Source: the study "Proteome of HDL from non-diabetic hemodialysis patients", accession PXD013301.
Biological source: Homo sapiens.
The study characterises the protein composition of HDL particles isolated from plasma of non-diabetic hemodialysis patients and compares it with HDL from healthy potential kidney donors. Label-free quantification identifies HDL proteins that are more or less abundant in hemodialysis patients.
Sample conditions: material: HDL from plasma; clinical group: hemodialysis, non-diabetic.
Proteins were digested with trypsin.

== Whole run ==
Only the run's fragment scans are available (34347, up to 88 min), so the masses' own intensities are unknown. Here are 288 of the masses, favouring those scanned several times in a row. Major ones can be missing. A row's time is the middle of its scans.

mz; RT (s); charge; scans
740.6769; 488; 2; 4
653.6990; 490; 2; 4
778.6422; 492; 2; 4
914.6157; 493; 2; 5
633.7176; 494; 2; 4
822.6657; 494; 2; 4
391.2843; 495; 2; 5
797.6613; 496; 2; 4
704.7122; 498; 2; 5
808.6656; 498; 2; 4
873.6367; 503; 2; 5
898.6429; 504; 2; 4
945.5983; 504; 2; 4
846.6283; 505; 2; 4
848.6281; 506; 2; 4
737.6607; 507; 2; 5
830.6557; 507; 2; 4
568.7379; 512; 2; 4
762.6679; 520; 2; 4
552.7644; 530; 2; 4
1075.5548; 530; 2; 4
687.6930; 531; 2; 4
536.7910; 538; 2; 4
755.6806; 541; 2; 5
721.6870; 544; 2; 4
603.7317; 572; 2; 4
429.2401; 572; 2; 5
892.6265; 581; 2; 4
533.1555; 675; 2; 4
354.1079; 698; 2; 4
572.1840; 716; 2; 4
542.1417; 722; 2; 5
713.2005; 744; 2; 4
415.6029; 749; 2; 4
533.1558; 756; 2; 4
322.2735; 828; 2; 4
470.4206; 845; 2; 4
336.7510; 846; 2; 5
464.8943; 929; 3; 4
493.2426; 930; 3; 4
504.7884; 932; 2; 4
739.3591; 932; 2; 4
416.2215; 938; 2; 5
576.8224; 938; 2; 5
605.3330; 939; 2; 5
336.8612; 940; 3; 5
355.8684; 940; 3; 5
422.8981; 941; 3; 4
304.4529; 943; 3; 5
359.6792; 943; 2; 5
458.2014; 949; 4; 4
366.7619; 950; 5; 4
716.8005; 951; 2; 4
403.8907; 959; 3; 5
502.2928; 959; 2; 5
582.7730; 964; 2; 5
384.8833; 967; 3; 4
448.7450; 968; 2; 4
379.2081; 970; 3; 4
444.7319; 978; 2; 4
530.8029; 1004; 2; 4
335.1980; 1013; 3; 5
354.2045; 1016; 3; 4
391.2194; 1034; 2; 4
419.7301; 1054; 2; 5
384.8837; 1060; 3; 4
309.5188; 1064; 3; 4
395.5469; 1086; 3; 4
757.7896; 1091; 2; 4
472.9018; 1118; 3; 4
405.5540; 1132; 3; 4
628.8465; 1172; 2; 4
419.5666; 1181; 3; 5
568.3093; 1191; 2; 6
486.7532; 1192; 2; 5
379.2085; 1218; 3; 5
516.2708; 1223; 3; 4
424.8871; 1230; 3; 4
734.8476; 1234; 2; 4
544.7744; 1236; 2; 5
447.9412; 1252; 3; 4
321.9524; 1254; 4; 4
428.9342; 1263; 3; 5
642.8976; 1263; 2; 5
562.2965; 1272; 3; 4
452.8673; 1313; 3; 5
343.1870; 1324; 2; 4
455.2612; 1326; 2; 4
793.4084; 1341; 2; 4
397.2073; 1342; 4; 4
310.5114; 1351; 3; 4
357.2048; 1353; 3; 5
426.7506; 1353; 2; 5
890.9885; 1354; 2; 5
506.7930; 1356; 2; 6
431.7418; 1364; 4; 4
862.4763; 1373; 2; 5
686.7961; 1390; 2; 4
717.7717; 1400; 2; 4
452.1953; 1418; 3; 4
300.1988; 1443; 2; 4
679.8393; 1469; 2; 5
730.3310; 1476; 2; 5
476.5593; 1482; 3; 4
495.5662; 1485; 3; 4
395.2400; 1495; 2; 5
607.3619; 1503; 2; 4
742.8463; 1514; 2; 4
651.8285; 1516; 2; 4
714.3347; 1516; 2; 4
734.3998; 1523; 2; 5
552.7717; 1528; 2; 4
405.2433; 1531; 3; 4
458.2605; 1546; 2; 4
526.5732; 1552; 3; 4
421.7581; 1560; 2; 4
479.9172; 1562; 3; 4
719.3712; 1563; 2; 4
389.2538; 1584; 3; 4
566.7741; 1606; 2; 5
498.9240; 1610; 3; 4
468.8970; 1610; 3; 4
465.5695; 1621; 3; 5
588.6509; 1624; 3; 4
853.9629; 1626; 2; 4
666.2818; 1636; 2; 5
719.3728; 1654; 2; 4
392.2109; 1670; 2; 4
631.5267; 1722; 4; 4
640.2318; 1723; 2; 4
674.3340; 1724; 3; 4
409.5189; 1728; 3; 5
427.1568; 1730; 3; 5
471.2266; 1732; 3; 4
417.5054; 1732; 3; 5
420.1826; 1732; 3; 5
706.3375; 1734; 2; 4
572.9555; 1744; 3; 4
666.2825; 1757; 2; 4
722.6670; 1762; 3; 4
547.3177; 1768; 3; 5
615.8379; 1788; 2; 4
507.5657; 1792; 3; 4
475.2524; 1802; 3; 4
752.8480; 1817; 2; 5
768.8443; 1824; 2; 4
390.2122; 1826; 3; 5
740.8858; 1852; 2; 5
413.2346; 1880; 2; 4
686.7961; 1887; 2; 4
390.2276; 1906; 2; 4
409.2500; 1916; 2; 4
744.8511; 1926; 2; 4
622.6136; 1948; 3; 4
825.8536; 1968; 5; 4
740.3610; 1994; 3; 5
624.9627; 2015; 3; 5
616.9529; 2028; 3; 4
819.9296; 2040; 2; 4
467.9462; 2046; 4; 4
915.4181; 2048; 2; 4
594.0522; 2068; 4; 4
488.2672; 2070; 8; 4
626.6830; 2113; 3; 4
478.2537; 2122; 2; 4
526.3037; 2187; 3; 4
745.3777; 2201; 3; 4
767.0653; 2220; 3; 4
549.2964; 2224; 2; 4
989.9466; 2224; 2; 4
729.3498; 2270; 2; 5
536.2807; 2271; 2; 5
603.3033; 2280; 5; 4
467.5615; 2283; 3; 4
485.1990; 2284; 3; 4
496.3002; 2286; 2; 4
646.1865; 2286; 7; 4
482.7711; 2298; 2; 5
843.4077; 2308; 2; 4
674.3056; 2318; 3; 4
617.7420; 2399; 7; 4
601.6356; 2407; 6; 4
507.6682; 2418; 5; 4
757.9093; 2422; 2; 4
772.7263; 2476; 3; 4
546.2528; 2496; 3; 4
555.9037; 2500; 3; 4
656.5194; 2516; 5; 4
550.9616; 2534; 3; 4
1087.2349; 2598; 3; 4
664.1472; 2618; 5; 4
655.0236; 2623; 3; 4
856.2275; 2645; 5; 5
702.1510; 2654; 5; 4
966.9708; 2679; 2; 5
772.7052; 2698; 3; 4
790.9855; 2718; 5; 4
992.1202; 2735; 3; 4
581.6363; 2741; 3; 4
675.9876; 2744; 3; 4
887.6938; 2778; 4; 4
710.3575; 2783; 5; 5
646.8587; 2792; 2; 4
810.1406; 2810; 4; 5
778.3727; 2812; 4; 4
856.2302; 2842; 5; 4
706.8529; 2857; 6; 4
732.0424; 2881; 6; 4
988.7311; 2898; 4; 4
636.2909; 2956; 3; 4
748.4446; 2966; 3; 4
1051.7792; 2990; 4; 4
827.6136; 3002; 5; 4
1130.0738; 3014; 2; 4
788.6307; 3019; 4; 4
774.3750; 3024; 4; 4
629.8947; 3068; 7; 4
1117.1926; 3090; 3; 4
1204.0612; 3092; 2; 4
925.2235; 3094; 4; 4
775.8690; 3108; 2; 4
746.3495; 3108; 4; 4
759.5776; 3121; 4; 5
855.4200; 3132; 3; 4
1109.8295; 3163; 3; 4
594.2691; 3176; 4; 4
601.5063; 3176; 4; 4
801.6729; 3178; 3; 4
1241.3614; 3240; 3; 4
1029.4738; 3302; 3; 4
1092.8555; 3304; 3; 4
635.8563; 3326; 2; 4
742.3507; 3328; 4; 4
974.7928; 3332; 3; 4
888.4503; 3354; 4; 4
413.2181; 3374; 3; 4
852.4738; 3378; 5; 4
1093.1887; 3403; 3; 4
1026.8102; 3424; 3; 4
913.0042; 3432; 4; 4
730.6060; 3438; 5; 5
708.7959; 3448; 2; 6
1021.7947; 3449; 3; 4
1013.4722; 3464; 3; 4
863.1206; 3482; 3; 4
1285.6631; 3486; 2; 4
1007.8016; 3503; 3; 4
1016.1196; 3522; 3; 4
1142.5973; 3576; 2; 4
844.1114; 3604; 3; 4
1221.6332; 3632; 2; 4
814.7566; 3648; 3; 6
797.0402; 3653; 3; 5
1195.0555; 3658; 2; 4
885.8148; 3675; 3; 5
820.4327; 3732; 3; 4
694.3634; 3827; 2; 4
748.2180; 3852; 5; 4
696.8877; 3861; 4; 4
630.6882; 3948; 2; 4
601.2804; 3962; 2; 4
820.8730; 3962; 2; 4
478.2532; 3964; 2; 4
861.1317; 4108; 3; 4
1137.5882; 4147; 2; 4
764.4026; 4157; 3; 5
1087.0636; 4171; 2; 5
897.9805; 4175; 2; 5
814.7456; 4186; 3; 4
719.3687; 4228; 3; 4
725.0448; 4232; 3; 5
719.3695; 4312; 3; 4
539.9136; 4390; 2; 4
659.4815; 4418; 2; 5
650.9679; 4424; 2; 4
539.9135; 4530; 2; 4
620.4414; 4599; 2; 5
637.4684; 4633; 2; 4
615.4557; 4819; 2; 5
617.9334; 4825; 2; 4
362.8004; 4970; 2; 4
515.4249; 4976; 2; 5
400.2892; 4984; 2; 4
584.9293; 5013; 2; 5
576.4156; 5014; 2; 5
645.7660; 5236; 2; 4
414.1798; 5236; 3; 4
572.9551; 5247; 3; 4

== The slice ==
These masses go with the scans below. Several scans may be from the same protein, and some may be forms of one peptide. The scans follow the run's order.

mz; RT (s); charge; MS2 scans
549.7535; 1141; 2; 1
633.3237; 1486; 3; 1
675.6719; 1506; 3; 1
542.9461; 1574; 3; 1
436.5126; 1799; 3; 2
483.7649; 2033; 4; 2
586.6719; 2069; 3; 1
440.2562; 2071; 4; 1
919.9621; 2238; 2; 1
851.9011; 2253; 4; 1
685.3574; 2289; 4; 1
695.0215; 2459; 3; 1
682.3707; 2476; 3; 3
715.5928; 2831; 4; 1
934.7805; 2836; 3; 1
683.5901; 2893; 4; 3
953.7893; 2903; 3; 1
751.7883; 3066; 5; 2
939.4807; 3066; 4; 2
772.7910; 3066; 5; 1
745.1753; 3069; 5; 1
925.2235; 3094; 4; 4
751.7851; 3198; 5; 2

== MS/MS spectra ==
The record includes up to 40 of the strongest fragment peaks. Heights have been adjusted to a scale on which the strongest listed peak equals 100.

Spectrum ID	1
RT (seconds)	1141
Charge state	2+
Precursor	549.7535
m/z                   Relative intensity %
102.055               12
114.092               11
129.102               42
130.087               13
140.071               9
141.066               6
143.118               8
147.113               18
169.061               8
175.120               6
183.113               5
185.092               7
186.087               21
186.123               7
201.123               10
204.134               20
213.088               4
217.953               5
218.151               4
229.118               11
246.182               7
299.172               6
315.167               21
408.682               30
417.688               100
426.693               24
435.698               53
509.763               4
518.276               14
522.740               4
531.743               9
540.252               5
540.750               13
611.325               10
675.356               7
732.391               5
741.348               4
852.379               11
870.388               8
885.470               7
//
Fragment assignments: 102.055: Imm-E | 129.102: y1-H2O | 130.087: y1-NH3 | 147.113: y1 | 186.123: y2-H2O | 201.123: a2 | 204.134: y2 | 229.118: b2 | 315.167: y3-H2O | 426.693: y7-H2O^2 | 435.698: y7^2 | 540.750: precursor-H2O^2 | 741.348: y6 | 852.379: y7-H2O | 870.388: y7
Assignment: LDELRDEGK + an aluminium ion in place of three protons (+23.958 Da) (site open) (very likely)

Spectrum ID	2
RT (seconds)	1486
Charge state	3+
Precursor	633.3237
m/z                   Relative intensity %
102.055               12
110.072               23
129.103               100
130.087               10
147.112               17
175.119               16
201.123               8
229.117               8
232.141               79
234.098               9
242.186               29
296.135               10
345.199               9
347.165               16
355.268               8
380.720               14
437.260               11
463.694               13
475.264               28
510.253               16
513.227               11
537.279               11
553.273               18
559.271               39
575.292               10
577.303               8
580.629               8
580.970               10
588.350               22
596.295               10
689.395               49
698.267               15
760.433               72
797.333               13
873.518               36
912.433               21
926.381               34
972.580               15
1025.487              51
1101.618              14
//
Fragment assignments: 102.055: Imm-E | 110.072: Imm-H | 175.119: y1 | 201.123: int(VE-CO) | 229.117: int(VE) | 232.141: y2 | 242.186: int(LK) | 296.135: b3 | 345.199: y6^2 | 347.165: y3 | 380.720: y7^2 | 437.260: y8^2 | 463.694: b8^2 | 475.264: y4 | 513.227: b9^2 | 588.350: y5 | 689.395: y6 | 698.267: b6 | 760.433: y7 | 797.333: b7 | 873.518: y8 | 926.381: b8 | 972.580: y9 | 1101.618: y10
Assignment: GTHC[+57.0215]NQVEVIATLKDGR (near certain)

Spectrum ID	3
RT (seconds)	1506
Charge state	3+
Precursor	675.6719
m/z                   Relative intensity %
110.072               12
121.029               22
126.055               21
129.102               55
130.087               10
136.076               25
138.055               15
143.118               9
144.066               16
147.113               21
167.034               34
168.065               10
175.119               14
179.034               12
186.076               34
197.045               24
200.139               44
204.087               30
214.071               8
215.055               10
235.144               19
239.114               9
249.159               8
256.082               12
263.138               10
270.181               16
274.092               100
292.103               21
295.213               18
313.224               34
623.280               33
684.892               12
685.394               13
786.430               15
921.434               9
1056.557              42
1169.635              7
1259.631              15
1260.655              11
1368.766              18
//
Fragment assignments: no ion series assigned
Assignment: not identified

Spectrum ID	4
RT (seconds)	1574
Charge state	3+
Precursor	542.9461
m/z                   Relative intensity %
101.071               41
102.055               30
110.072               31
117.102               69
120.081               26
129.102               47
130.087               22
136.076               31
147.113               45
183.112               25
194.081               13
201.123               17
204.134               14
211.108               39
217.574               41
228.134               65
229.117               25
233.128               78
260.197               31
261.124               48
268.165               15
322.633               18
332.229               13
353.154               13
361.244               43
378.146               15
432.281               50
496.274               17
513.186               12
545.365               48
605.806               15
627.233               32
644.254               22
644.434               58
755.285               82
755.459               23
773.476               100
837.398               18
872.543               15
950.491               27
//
Fragment assignments: 101.071: Imm-Q | 102.055: Imm-E | 110.072: Imm-H | 129.102: y1-H2O | 130.087: y1-NH3 | 147.113: y1 | 201.123: int(VE-CO) | 211.108: int(VE-H2O) | 228.134: int(QV) | 229.117: int(VE) | 260.197: y2 | 353.154: b3 | 361.244: y3 | 378.146: b6^2 | 432.281: y4 | 513.186: b4 | 545.365: y5 | 627.233: b5 | 644.434: y6 | 755.285: b6 | 755.459: y7-H2O | 773.476: y7 | 872.543: y8
Assignment: [+57.0215]-GTHC[+57.0215]NQVEVIATLK (toss-up) or GTH[+57.0215]C[+57.0215]NQVEVIATLK (long shot)

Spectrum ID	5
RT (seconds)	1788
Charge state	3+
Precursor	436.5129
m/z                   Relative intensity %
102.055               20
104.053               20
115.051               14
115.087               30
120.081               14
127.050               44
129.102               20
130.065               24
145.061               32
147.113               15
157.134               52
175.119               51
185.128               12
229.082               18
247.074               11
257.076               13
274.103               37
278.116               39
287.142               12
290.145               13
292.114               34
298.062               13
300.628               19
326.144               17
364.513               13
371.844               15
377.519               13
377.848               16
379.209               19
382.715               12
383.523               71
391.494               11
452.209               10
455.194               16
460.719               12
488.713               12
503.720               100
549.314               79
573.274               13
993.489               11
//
Fragment assignments: no ion series assigned
Assignment: no confident match

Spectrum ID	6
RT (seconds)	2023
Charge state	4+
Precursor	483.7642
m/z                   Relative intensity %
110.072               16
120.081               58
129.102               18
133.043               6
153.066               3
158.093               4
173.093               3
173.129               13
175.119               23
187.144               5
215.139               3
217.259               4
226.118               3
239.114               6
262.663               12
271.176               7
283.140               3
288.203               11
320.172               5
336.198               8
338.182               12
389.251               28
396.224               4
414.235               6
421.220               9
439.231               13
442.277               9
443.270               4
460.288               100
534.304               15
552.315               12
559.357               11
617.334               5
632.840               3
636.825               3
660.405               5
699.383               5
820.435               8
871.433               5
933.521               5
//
Fragment assignments: 110.072: Imm-H | 120.081: Imm-F | 133.043: Imm-C(cam) | 158.093: y1-NH3 | 173.093: int(AT) | 173.129: a2 | 175.119: y1 | 187.144: int(TL-CO) | 215.139: int(TL) | 239.114: int(HT) | 271.176: y2-NH3 | 288.203: y2 | 320.172: b3-H2O | 338.182: b3 | 389.251: y3 | 414.235: int(GDKL) | 421.220: b4-H2O | 439.231: b4 | 442.277: y4-H2O | 460.288: y4 | 534.304: b5-H2O | 552.315: b5 | 559.357: y5 | 617.334: y11^2 | 636.825: b11^2 | 660.405: y6 | 699.383: b6 | 820.435: y7 | 871.433: b8 | 933.521: y8
Assignment: SLHTLFGDKLC[+57.0215]TVATLR (near certain)

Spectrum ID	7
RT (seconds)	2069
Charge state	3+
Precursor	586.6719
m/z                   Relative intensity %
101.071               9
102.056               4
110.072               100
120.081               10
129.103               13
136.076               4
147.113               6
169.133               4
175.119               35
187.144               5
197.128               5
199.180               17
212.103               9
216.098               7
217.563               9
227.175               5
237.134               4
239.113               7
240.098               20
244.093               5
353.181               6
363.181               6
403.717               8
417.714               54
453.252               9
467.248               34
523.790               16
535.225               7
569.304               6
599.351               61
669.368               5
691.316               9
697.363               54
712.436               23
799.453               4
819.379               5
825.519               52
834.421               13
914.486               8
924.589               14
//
Fragment assignments: 101.071: Imm-Q | 110.072: Imm-H | 169.133: int(PV-CO) | 175.119: y1 | 197.128: int(PV) | 199.180: int(LL-CO) | 227.175: int(LL) | 237.134: b2-NH3 | 417.714: b7^2 | 467.248: b8^2 | 523.790: b9^2 | 569.304: b5 | 599.351: y5 | 669.368: a6 | 697.363: b6 | 712.436: y6 | 825.519: y7 | 834.421: b7 | 924.589: y8
Assignment: RPDSLQHVLLPVLDR (near certain)

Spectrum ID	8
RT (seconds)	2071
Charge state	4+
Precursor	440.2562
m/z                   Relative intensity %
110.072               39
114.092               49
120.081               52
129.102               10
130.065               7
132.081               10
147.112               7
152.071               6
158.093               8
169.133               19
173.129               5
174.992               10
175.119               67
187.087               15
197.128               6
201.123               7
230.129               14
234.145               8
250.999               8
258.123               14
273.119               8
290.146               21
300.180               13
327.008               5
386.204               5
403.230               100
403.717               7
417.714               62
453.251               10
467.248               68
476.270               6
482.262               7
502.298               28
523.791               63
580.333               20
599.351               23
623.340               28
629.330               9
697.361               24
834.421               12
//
Same neutral mass as scan 7, in a different charge state and at about the same time. The peaks in common include that scan's b6, b7, b7^2, b8^2, b9^2, y1 and y5.
Fragment assignments: 110.072: Imm-H | 158.093: y1-NH3 | 169.133: int(PV-CO) | 173.129: int(SL-CO) | 175.119: y1 | 197.128: int(PV) | 201.123: int(SL) | 273.119: y2-NH3 | 290.146: y2 | 300.180: y5^2 | 386.204: y3-NH3 | 403.230: y3 | 417.714: b7^2 | 467.248: b8^2 | 502.298: y4 | 523.791: b9^2 | 580.333: b10^2 | 599.351: y5 | 697.361: b6 | 834.421: b7
Assignment: RPDSLQHVLLPVLDR (near certain)

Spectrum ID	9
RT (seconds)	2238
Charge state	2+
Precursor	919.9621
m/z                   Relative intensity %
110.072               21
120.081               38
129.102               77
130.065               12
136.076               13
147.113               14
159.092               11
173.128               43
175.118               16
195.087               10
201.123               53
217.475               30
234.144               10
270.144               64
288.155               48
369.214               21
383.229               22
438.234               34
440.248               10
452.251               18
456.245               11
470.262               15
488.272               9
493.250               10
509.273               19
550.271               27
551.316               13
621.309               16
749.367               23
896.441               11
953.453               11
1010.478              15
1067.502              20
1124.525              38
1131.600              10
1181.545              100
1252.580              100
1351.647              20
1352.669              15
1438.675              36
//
Fragment assignments: 120.081: Imm-F | 173.128: a2 | 175.118: y1 | 201.123: b2 | 270.144: b3-H2O | 288.155: b3 | 383.229: b4-H2O | 470.262: b5-H2O | 488.272: b5 | 493.250: y5 | 550.271: y6 | 621.309: y7 | 749.367: y9 | 896.441: y10 | 953.453: y11 | 1010.478: y12 | 1067.502: y13 | 1124.525: y14 | 1181.545: y15 | 1252.580: y16 | 1351.647: y17 | 1438.675: y18
Assignment: SISISVAGGGGGFGAAGGFGGR (near certain)

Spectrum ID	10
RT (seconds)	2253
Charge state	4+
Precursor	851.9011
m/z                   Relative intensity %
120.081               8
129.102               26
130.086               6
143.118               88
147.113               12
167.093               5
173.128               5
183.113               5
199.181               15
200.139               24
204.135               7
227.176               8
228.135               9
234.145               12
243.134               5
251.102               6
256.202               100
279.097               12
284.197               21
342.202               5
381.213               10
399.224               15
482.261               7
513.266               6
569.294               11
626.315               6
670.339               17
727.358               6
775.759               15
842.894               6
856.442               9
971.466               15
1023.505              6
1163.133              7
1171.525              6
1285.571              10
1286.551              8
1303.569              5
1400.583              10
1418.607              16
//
Fragment assignments: no ion series assigned
Assignment: none found

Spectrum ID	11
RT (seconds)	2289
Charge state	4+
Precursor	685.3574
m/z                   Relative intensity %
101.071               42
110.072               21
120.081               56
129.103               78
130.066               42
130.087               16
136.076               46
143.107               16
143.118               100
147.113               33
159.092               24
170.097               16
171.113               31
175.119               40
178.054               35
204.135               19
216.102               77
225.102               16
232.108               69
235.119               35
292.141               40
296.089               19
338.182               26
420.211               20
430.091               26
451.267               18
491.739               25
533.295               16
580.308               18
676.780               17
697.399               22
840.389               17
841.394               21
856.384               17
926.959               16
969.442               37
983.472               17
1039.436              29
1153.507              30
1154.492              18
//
Fragment assignments: 101.071: Imm-Q | 110.072: Imm-H | 129.103: y1-H2O | 130.087: y1-NH3 | 143.118: a2 | 147.113: y1 | 171.113: b2 | 420.211: y3 | 533.295: y4
Assignment: AVPHPDSQPDTIDHDLLLLQLSE[+57.0215]K (long shot)

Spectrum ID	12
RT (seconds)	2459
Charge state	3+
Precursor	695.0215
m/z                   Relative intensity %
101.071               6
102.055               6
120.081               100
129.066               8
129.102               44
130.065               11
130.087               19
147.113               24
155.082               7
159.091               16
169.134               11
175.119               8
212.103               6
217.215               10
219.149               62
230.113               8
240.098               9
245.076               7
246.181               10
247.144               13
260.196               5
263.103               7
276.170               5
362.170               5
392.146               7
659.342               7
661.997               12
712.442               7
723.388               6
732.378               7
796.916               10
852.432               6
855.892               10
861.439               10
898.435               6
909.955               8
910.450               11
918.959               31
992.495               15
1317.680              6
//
Fragment assignments: 101.071: Imm-Q | 102.055: Imm-E | 120.081: Imm-F | 129.102: y1-H2O | 130.087: y1-NH3 | 147.113: y1 | 219.149: a2 | 245.076: int(DE) | 247.144: b2 | 260.196: y2 | 263.103: int(FD) | 276.170: int(FK) | 362.170: b3 | 392.146: int(FDE) | 659.342: y11^2 | 661.997: y16^3 | 712.442: y6 | 723.388: y12^2 | 796.916: y13^2 | 852.432: y14-H2O^2 | 855.892: b14^2 | 861.439: y14^2 | 909.955: y15-H2O^2 | 910.450: y15-NH3^2 | 918.959: y15^2 | 992.495: y16^2 | 1317.680: y11
Assignment: VFDEFKPLVEEPQNLIK with a potassium ion in place of a proton (+37.956 Da) (unlocalised) (very likely)

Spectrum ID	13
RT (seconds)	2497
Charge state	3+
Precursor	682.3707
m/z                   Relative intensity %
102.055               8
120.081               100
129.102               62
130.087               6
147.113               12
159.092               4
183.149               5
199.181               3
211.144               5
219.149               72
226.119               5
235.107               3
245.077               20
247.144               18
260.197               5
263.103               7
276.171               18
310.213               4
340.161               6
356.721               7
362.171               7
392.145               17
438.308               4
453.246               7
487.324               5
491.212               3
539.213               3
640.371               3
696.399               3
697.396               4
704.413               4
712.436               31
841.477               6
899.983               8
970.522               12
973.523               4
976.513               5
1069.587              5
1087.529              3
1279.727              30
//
Compared with scan 12, this peptide measures about 37.95 Da lighter. The peaks in common include that scan's b2, b3, y1, y2 and y6. Shifted by that mass, divided by the ion's charge: scan 12's y11 to 1279.727, y11^2 to 640.371, y12^2 to 704.413, y15^2 to 899.983, y16^2 to 973.523.
Fragment assignments: 102.055: Imm-E | 120.081: Imm-F | 129.102: y1-H2O | 130.087: y1-NH3 | 147.113: y1 | 183.149: int(PL-CO) | 211.144: int(PL) | 219.149: a2 | 226.119: int(PQ) | 235.107: int(FD-CO) | 245.077: int(DE) | 247.144: b2 | 260.197: y2 | 263.103: int(FD) | 276.171: int(FK) | 310.213: int(PLV) | 340.161: int(PQN) | 356.721: y6^2 | 362.171: b3 | 392.145: int(FDE) | 438.308: int(KPLV) | 453.246: int(PQNL) | 487.324: y4 | 491.212: b4 | 539.213: int(FDEF) | 640.371: y11^2 | 704.413: y12^2 | 712.436: y6 | 841.477: y7 | 899.983: y15^2 | 970.522: y8 | 973.523: y16^2 | 976.513: b8 | 1069.587: y9 | 1279.727: y11
Assignment: VFDEFKPLVEEPQNLIK (near certain)

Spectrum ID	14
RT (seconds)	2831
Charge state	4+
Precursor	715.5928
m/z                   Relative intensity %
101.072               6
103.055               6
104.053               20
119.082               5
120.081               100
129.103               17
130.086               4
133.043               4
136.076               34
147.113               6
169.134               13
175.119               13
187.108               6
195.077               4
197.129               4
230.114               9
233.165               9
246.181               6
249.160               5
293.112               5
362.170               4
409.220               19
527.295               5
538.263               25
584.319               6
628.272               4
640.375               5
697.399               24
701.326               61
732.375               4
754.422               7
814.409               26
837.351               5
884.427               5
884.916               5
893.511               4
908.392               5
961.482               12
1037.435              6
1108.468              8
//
Fragment assignments: 104.053: Imm-M | 120.081: Imm-F | 133.043: Imm-C(cam) | 136.076: Imm-Y | 175.119: y1 | 293.112: int(YE) | 362.170: int(DVF) | 409.220: y3 | 538.263: y4 | 701.326: y5 | 814.409: y6 | 837.351: b6 | 884.427: b15^2 | 908.392: b7 | 961.482: y7 | 1037.435: b8 | 1108.468: b9
Assignment: [+57.0215]-DVC[+57.0215]KNYAEAKDVFLGMFLYEYAR (toss-up) or DVC[+57.0215]K[+57.0215]NYAEAKDVFLGMFLYEYAR (long shot) or D[+57.0215]VC[+57.0215]KNYAEAKDVFLGMFLYEYAR (long shot)

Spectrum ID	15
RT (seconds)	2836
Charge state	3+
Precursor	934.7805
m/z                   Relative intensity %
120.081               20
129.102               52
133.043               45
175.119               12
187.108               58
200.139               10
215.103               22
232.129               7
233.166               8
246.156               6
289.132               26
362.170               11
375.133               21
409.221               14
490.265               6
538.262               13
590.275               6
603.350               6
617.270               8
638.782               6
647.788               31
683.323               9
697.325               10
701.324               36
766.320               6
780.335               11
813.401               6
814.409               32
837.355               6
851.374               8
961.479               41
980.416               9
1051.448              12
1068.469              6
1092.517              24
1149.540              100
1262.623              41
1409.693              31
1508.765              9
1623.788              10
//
Fragment assignments: 120.081: Imm-F | 133.043: Imm-C(cam) | 175.119: y1 | 187.108: a2 | 200.139: int(AK) | 215.103: b2 | 246.156: y2 | 289.132: int(C[+57.0215]K) | 362.170: int(DVF) | 375.133: b3 | 409.221: y3 | 490.265: int(KDVF) | 538.262: y4 | 590.275: b10^2 | 617.270: b5 | 638.782: b11-H2O^2 | 647.788: b11^2 | 697.325: b12^2 | 701.324: y5 | 780.335: b6 | 814.409: y6 | 851.374: b7 | 961.479: y7 | 980.416: b8 | 1051.448: b9 | 1092.517: y8 | 1149.540: y9 | 1262.623: y10 | 1409.693: y11 | 1508.765: y12 | 1623.788: y13
Assignment: DVC[+57.0215]KNYAEAKDVFLGMFLYEYAR (near certain)

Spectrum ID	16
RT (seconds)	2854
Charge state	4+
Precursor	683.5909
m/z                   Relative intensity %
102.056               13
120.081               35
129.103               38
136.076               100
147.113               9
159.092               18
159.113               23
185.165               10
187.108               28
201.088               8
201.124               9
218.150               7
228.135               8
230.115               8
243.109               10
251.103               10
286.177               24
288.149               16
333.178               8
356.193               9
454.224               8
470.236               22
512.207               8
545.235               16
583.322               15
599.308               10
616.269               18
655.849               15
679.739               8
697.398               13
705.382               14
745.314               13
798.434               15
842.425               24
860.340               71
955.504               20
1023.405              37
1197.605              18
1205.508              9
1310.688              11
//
Fragment assignments: 102.056: Imm-E | 129.103: y1-H2O | 136.076: Imm-Y | 147.113: y1 | 159.113: int(SV-CO) | 187.108: int(SV) | 201.088: int(AE) | 201.124: int(LS) | 228.135: y5^3 | 243.109: int(NQ) | 286.177: int(SVV) | 288.149: b2 | 333.178: y2 | 356.193: int(LNQ) | 470.236: y3 | 512.207: b8^2 | 545.235: b4 | 583.322: y4 | 599.308: y9^2 | 616.269: b5 | 655.849: y10^2 | 705.382: y11^2 | 745.314: b6 | 798.434: y13^2 | 842.425: y6 | 860.340: b7 | 955.504: y7 | 1023.405: b8 | 1197.605: y9 | 1205.508: b10-H2O | 1310.688: y10
Assignment: RMPC[+57.0215]AEDYLSVVLNQLC[+57.0215]VLHE[+57.0215]K (likely) or RMPC[+57.0215]AEDYLSVVLNQLC[+57.0215]VLH[+57.0215]EK (long shot)

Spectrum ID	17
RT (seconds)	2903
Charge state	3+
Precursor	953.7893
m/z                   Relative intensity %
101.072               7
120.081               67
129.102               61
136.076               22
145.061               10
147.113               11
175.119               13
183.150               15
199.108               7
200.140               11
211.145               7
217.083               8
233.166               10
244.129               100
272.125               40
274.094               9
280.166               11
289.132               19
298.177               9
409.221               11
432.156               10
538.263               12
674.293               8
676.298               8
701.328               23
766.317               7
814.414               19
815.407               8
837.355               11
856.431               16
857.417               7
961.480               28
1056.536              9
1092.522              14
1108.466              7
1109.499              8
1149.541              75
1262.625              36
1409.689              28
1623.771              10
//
Against scan 15, the neutral mass is about 57.03 Da heavier. Shared peaks include that scan's y5, y6, y7, y8, y9, y10, y11 and y13. Shifted by that mass: that scan's b2 to 272.125, b3 to 432.156, b5 to 674.293, b6 to 837.355, b9 to 1108.466.
Fragment assignments: 120.081: Imm-F | 136.076: Imm-Y | 145.061: a1 | 175.119: y1 | 200.140: int(AK) | 244.129: a2 | 272.125: b2 | 289.132: int(C[+57.0215]K) | 409.221: y3 | 432.156: b3 | 538.263: y4 | 674.293: b5 | 676.298: b11^2 | 701.328: y5 | 814.414: y6 | 837.355: b6 | 961.480: y7 | 1092.522: y8 | 1108.466: b9 | 1149.541: y9 | 1262.625: y10 | 1409.689: y11 | 1623.771: y13
Assignment: [+57.0215]-DVC[+57.0215]KNYAEAKDVFLGMFLYEYAR (likely) or D[+57.0215]VC[+57.0215]KNYAEAKDVFLGMFLYEYAR (long shot)

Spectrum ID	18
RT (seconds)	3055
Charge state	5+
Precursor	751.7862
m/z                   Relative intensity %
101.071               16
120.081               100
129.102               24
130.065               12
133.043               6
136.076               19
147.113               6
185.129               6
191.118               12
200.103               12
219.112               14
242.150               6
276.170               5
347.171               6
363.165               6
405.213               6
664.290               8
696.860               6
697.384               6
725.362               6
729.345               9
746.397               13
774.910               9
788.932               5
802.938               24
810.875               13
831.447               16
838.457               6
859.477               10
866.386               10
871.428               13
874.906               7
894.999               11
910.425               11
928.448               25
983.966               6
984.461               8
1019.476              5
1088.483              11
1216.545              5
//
Fragment assignments: 101.071: Imm-Q | 120.081: Imm-F | 129.102: y1-H2O | 133.043: Imm-C(cam) | 136.076: Imm-Y | 147.113: y1 | 185.129: int(AL) | 191.118: int(AF-CO) | 200.103: int(AQ) | 219.112: int(AF) | 242.150: int(LQ) | 276.170: b2 | 347.171: int(FAQ) | 363.165: int(AQY) | 405.213: int(QYL) | 664.290: y10-NH3^2 | 696.860: b12^2 | 729.345: y11^2 | 746.397: b13^2 | 802.938: b14^2 | 810.875: y12^2 | 859.477: b15^2 | 866.386: y13-NH3^2 | 874.906: y13^2 | 894.999: b16^2 | 910.425: y14^2 | 928.448: y7 | 983.966: y15^2 | 984.461: y15^2 isotope | 1019.476: y16^2 | 1088.483: y8 | 1216.545: y9
Assignment: FKDLGEENFKALVLIAFAQYLQQC[+57.0215]PFEDH[+57.0215]VK (long shot) or FKDLGEENFKALVLIAFAQYLQQC[+57.0215]PFE[+57.0215]DHVK (long shot) or FKDLGEENFKALVLIAFAQYLQQC[+57.0215]PFED[+57.0215]HVK (long shot)

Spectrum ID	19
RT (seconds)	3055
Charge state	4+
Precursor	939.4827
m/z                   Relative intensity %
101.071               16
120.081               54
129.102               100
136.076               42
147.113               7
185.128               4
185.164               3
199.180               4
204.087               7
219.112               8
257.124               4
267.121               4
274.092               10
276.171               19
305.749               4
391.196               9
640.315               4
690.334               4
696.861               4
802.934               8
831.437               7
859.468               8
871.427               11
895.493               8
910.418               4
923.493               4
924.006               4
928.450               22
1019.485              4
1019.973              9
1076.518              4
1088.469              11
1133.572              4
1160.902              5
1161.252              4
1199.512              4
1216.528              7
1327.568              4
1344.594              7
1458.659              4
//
Fragment assignments: 101.071: Imm-Q | 120.081: Imm-F | 129.102: y1-H2O | 136.076: Imm-Y | 147.113: y1 | 185.128: int(AL) | 219.112: int(AF) | 257.124: int(QQ) | 276.171: b2 | 391.196: b3 | 640.315: b11^2 | 690.334: b6 | 696.861: b12^2 | 802.934: b14^2 | 859.468: b15^2 | 910.418: y14^2 | 928.450: y7 | 1019.485: y16^2 | 1088.469: y8 | 1199.512: y9-NH3 | 1216.528: y9 | 1327.568: y10-NH3 | 1344.594: y10
Assignment: FKDLGEENFKALVLIAFAQYLQQC[+57.0215]PFEDH[+57.0215]VK (long shot) or FKDLGEENFKALVLIAFAQYLQQC[+57.0215]PFE[+57.0215]DHVK (long shot) or FKDLGEENFKALVLIAFAQYLQQC[+57.0215]PFED[+57.0215]HVK (long shot)

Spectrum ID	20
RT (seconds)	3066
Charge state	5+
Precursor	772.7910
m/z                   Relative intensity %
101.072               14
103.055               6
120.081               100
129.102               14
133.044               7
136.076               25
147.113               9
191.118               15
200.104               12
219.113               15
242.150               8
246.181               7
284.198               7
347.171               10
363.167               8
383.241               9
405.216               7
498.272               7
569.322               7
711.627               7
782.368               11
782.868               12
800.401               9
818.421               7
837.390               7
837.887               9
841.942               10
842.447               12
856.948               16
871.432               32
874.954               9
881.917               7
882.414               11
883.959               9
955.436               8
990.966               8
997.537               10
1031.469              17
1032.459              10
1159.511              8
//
Fragment assignments: 101.072: Imm-Q | 120.081: Imm-F | 129.102: y1-H2O | 133.044: Imm-C(cam) | 136.076: Imm-Y | 147.113: y1 | 191.118: int(AF-CO) | 200.104: int(AQ) | 219.113: int(AF) | 242.150: int(LQ) | 246.181: y2 | 284.198: int(ALV) | 347.171: int(FAQ) | 363.167: int(AQY) | 383.241: y3 | 405.216: int(QYL) | 498.272: y4 | 782.368: y12^2 | 782.868: y12^2 isotope | 818.421: b13-H2O^2 | 837.390: y13-H2O^2 | 837.887: y13-NH3^2 | 871.432: y7 | 874.954: b14-H2O^2 | 881.917: y14^2 | 882.414: y14^2 isotope | 883.959: b14^2 | 955.436: y15^2 | 990.966: y16^2 | 1031.469: y8 | 1159.511: y9
Assignment: FK[+162.0528]DLGEENFKALVLIAFAQYLQQC[+57.0215]PFEDHVK (long shot) or FKDLGEENFK[+162.0528]ALVLIAFAQYLQQC[+57.0215]PFEDHVK (long shot)

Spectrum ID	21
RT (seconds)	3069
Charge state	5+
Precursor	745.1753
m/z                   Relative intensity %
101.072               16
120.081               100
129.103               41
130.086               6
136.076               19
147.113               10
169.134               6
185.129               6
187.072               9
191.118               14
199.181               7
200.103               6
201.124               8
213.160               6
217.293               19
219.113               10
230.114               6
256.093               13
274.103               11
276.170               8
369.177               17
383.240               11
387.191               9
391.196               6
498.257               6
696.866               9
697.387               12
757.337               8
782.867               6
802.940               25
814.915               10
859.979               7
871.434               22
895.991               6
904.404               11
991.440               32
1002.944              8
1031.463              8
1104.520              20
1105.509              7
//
Fragment assignments: no ion series assigned
Assignment: unidentified

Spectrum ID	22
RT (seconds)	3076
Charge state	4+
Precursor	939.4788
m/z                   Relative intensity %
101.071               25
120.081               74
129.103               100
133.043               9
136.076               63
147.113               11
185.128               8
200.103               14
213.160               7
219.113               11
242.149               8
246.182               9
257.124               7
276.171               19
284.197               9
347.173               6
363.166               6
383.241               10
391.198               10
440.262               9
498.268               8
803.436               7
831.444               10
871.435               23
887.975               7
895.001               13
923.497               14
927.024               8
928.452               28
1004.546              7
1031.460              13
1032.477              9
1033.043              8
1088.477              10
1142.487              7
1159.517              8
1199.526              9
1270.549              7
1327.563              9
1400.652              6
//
Fragment assignments: no ion series assigned
Assignment: unknown

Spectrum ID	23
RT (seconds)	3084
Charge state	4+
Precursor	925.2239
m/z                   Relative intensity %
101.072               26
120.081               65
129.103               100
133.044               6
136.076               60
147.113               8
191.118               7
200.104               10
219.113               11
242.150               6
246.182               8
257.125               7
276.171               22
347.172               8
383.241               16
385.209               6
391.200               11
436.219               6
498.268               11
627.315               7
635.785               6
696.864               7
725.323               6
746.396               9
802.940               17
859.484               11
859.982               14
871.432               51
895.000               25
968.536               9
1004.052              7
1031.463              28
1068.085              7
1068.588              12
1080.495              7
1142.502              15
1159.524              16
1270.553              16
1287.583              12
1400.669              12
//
Fragment assignments: 101.072: Imm-Q | 120.081: Imm-F | 129.103: y1-H2O | 133.044: Imm-C(cam) | 136.076: Imm-Y | 147.113: y1 | 191.118: int(AF-CO) | 200.104: int(AQ) | 219.113: int(AF) | 242.150: int(LQ) | 246.182: y2 | 257.125: int(QQ) | 276.171: b2 | 347.172: int(FAQ) | 383.241: y3 | 391.200: b3 | 436.219: y7^2 | 498.268: y4 | 627.315: y5 | 635.785: y10-NH3^2 | 696.864: b12^2 | 725.323: int(PFEDHV) | 746.396: b13^2 | 802.940: b14^2 | 859.484: b15^2 | 859.982: b15^2 isotope | 871.432: y7 | 895.000: b16^2 | 968.536: b17^2 | 1004.052: b18^2 | 1031.463: y8 | 1068.085: b19^2 | 1068.588: b19^2 isotope | 1080.495: b9 | 1142.502: y9-NH3 | 1159.524: y9 | 1270.553: y10-NH3 | 1287.583: y10 | 1400.669: y11
Assignment: FKDLGEENFKALVLIAFAQYLQQC[+57.0215]PFEDHVK (near certain)

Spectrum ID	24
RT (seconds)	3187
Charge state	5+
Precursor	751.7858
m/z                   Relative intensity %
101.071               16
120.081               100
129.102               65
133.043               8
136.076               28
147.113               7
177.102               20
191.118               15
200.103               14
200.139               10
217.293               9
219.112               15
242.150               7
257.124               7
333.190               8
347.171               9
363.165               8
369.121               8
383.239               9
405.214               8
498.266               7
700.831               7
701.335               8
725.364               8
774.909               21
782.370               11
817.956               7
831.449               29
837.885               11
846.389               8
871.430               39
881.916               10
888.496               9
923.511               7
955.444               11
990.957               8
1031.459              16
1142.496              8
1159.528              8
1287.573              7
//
Fragment assignments: 101.071: Imm-Q | 120.081: Imm-F | 129.102: y1-H2O | 133.043: Imm-C(cam) | 136.076: Imm-Y | 147.113: y1 | 177.102: a1 | 191.118: int(AF-CO) | 200.103: int(AQ) | 200.139: int(KA) | 219.112: int(AF) | 242.150: int(LQ) | 257.124: int(QQ) | 333.190: b2 | 347.171: int(FAQ) | 363.165: int(AQY) | 383.239: y3 | 405.214: int(QYL) | 498.266: y4 | 700.831: y11^2 | 701.335: y11^2 isotope | 725.364: b12^2 | 774.909: b13^2 | 782.370: y12^2 | 831.449: b14^2 | 837.885: y13-NH3^2 | 846.389: y13^2 | 871.430: y7 | 881.916: y14^2 | 923.511: b16^2 | 955.444: y15^2 | 990.957: y16^2 | 1031.459: y8 | 1142.496: y9-NH3 | 1159.528: y9 | 1287.573: y10
Assignment: [+57.0215]-FKDLGEENFKALVLIAFAQYLQQC[+57.0215]PFEDHVK (long shot) or FK[+57.0215]DLGEENFKALVLIAFAQYLQQC[+57.0215]PFEDHVK (long shot)

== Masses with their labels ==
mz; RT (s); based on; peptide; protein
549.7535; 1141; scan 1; LDELRDEGK and an aluminium ion in place of three protons (+23.958 Da), position not fixed by the fragments; ALB
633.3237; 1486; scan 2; GTHC[+57.0215]NQVEVIATLKDGR; PPBP
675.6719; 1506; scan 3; unlabelled; -
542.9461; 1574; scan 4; [+57.0215]-GTHC[+57.0215]NQVEVIATLK (uncertain); PPBP, if the peptide is right
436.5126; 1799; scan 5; unlabelled; -
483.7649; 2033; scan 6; SLHTLFGDKLC[+57.0215]TVATLR; ALB
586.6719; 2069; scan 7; RPDSLQHVLLPVLDR; CFD
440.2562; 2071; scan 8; RPDSLQHVLLPVLDR; CFD
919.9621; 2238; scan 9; SISISVAGGGGGFGAAGGFGGR; KRT2 (or a close relative), a contaminant
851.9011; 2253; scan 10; unlabelled; -
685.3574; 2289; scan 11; AVPHPDSQPDTIDHDLLLLQLSE[+57.0215]K (only a guess); CFD, if the peptide is right
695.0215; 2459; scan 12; VFDEFKPLVEEPQNLIK with a potassium ion in place of a proton (+37.956 Da); the site is not settled; ALB
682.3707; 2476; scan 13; VFDEFKPLVEEPQNLIK; ALB
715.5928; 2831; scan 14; [+57.0215]-DVC[+57.0215]KNYAEAKDVFLGMFLYEYAR (uncertain); ALB, if the peptide is right
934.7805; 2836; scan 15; DVC[+57.0215]KNYAEAKDVFLGMFLYEYAR; ALB
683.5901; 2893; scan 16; RMPC[+57.0215]AEDYLSVVLNQLC[+57.0215]VLHE[+57.0215]K (uncertain); ALB, if the peptide is right
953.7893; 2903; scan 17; [+57.0215]-DVC[+57.0215]KNYAEAKDVFLGMFLYEYAR (uncertain); ALB, if the peptide is right
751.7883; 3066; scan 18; FKDLGEENFKALVLIAFAQYLQQC[+57.0215]PFEDH[+57.0215]VK (only a guess); ALB, if the peptide is right
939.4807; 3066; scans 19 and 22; FKDLGEENFKALVLIAFAQYLQQC[+57.0215]PFEDH[+57.0215]VK (only a guess); ALB, if the peptide is right
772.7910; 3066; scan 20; FK[+162.0528]DLGEENFKALVLIAFAQYLQQC[+57.0215]PFEDHVK (only a guess); ALB, if the peptide is right
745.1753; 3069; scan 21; unlabelled; -
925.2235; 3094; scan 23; FKDLGEENFKALVLIAFAQYLQQC[+57.0215]PFEDHVK; ALB
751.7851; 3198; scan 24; [+57.0215]-FKDLGEENFKALVLIAFAQYLQQC[+57.0215]PFEDHVK (only a guess); ALB, if the peptide is right

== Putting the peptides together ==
- Scans 1, 6, 12, 13, 15 and 23: 5 peptides of Albumin (ALB, P02768). These scans cover residues 35-65, 89-105, 206-214, 338-360 and 397-413 of its 609 residues. Scans 14, 16, 17, 18, 19, 20 and 24 may belong here too.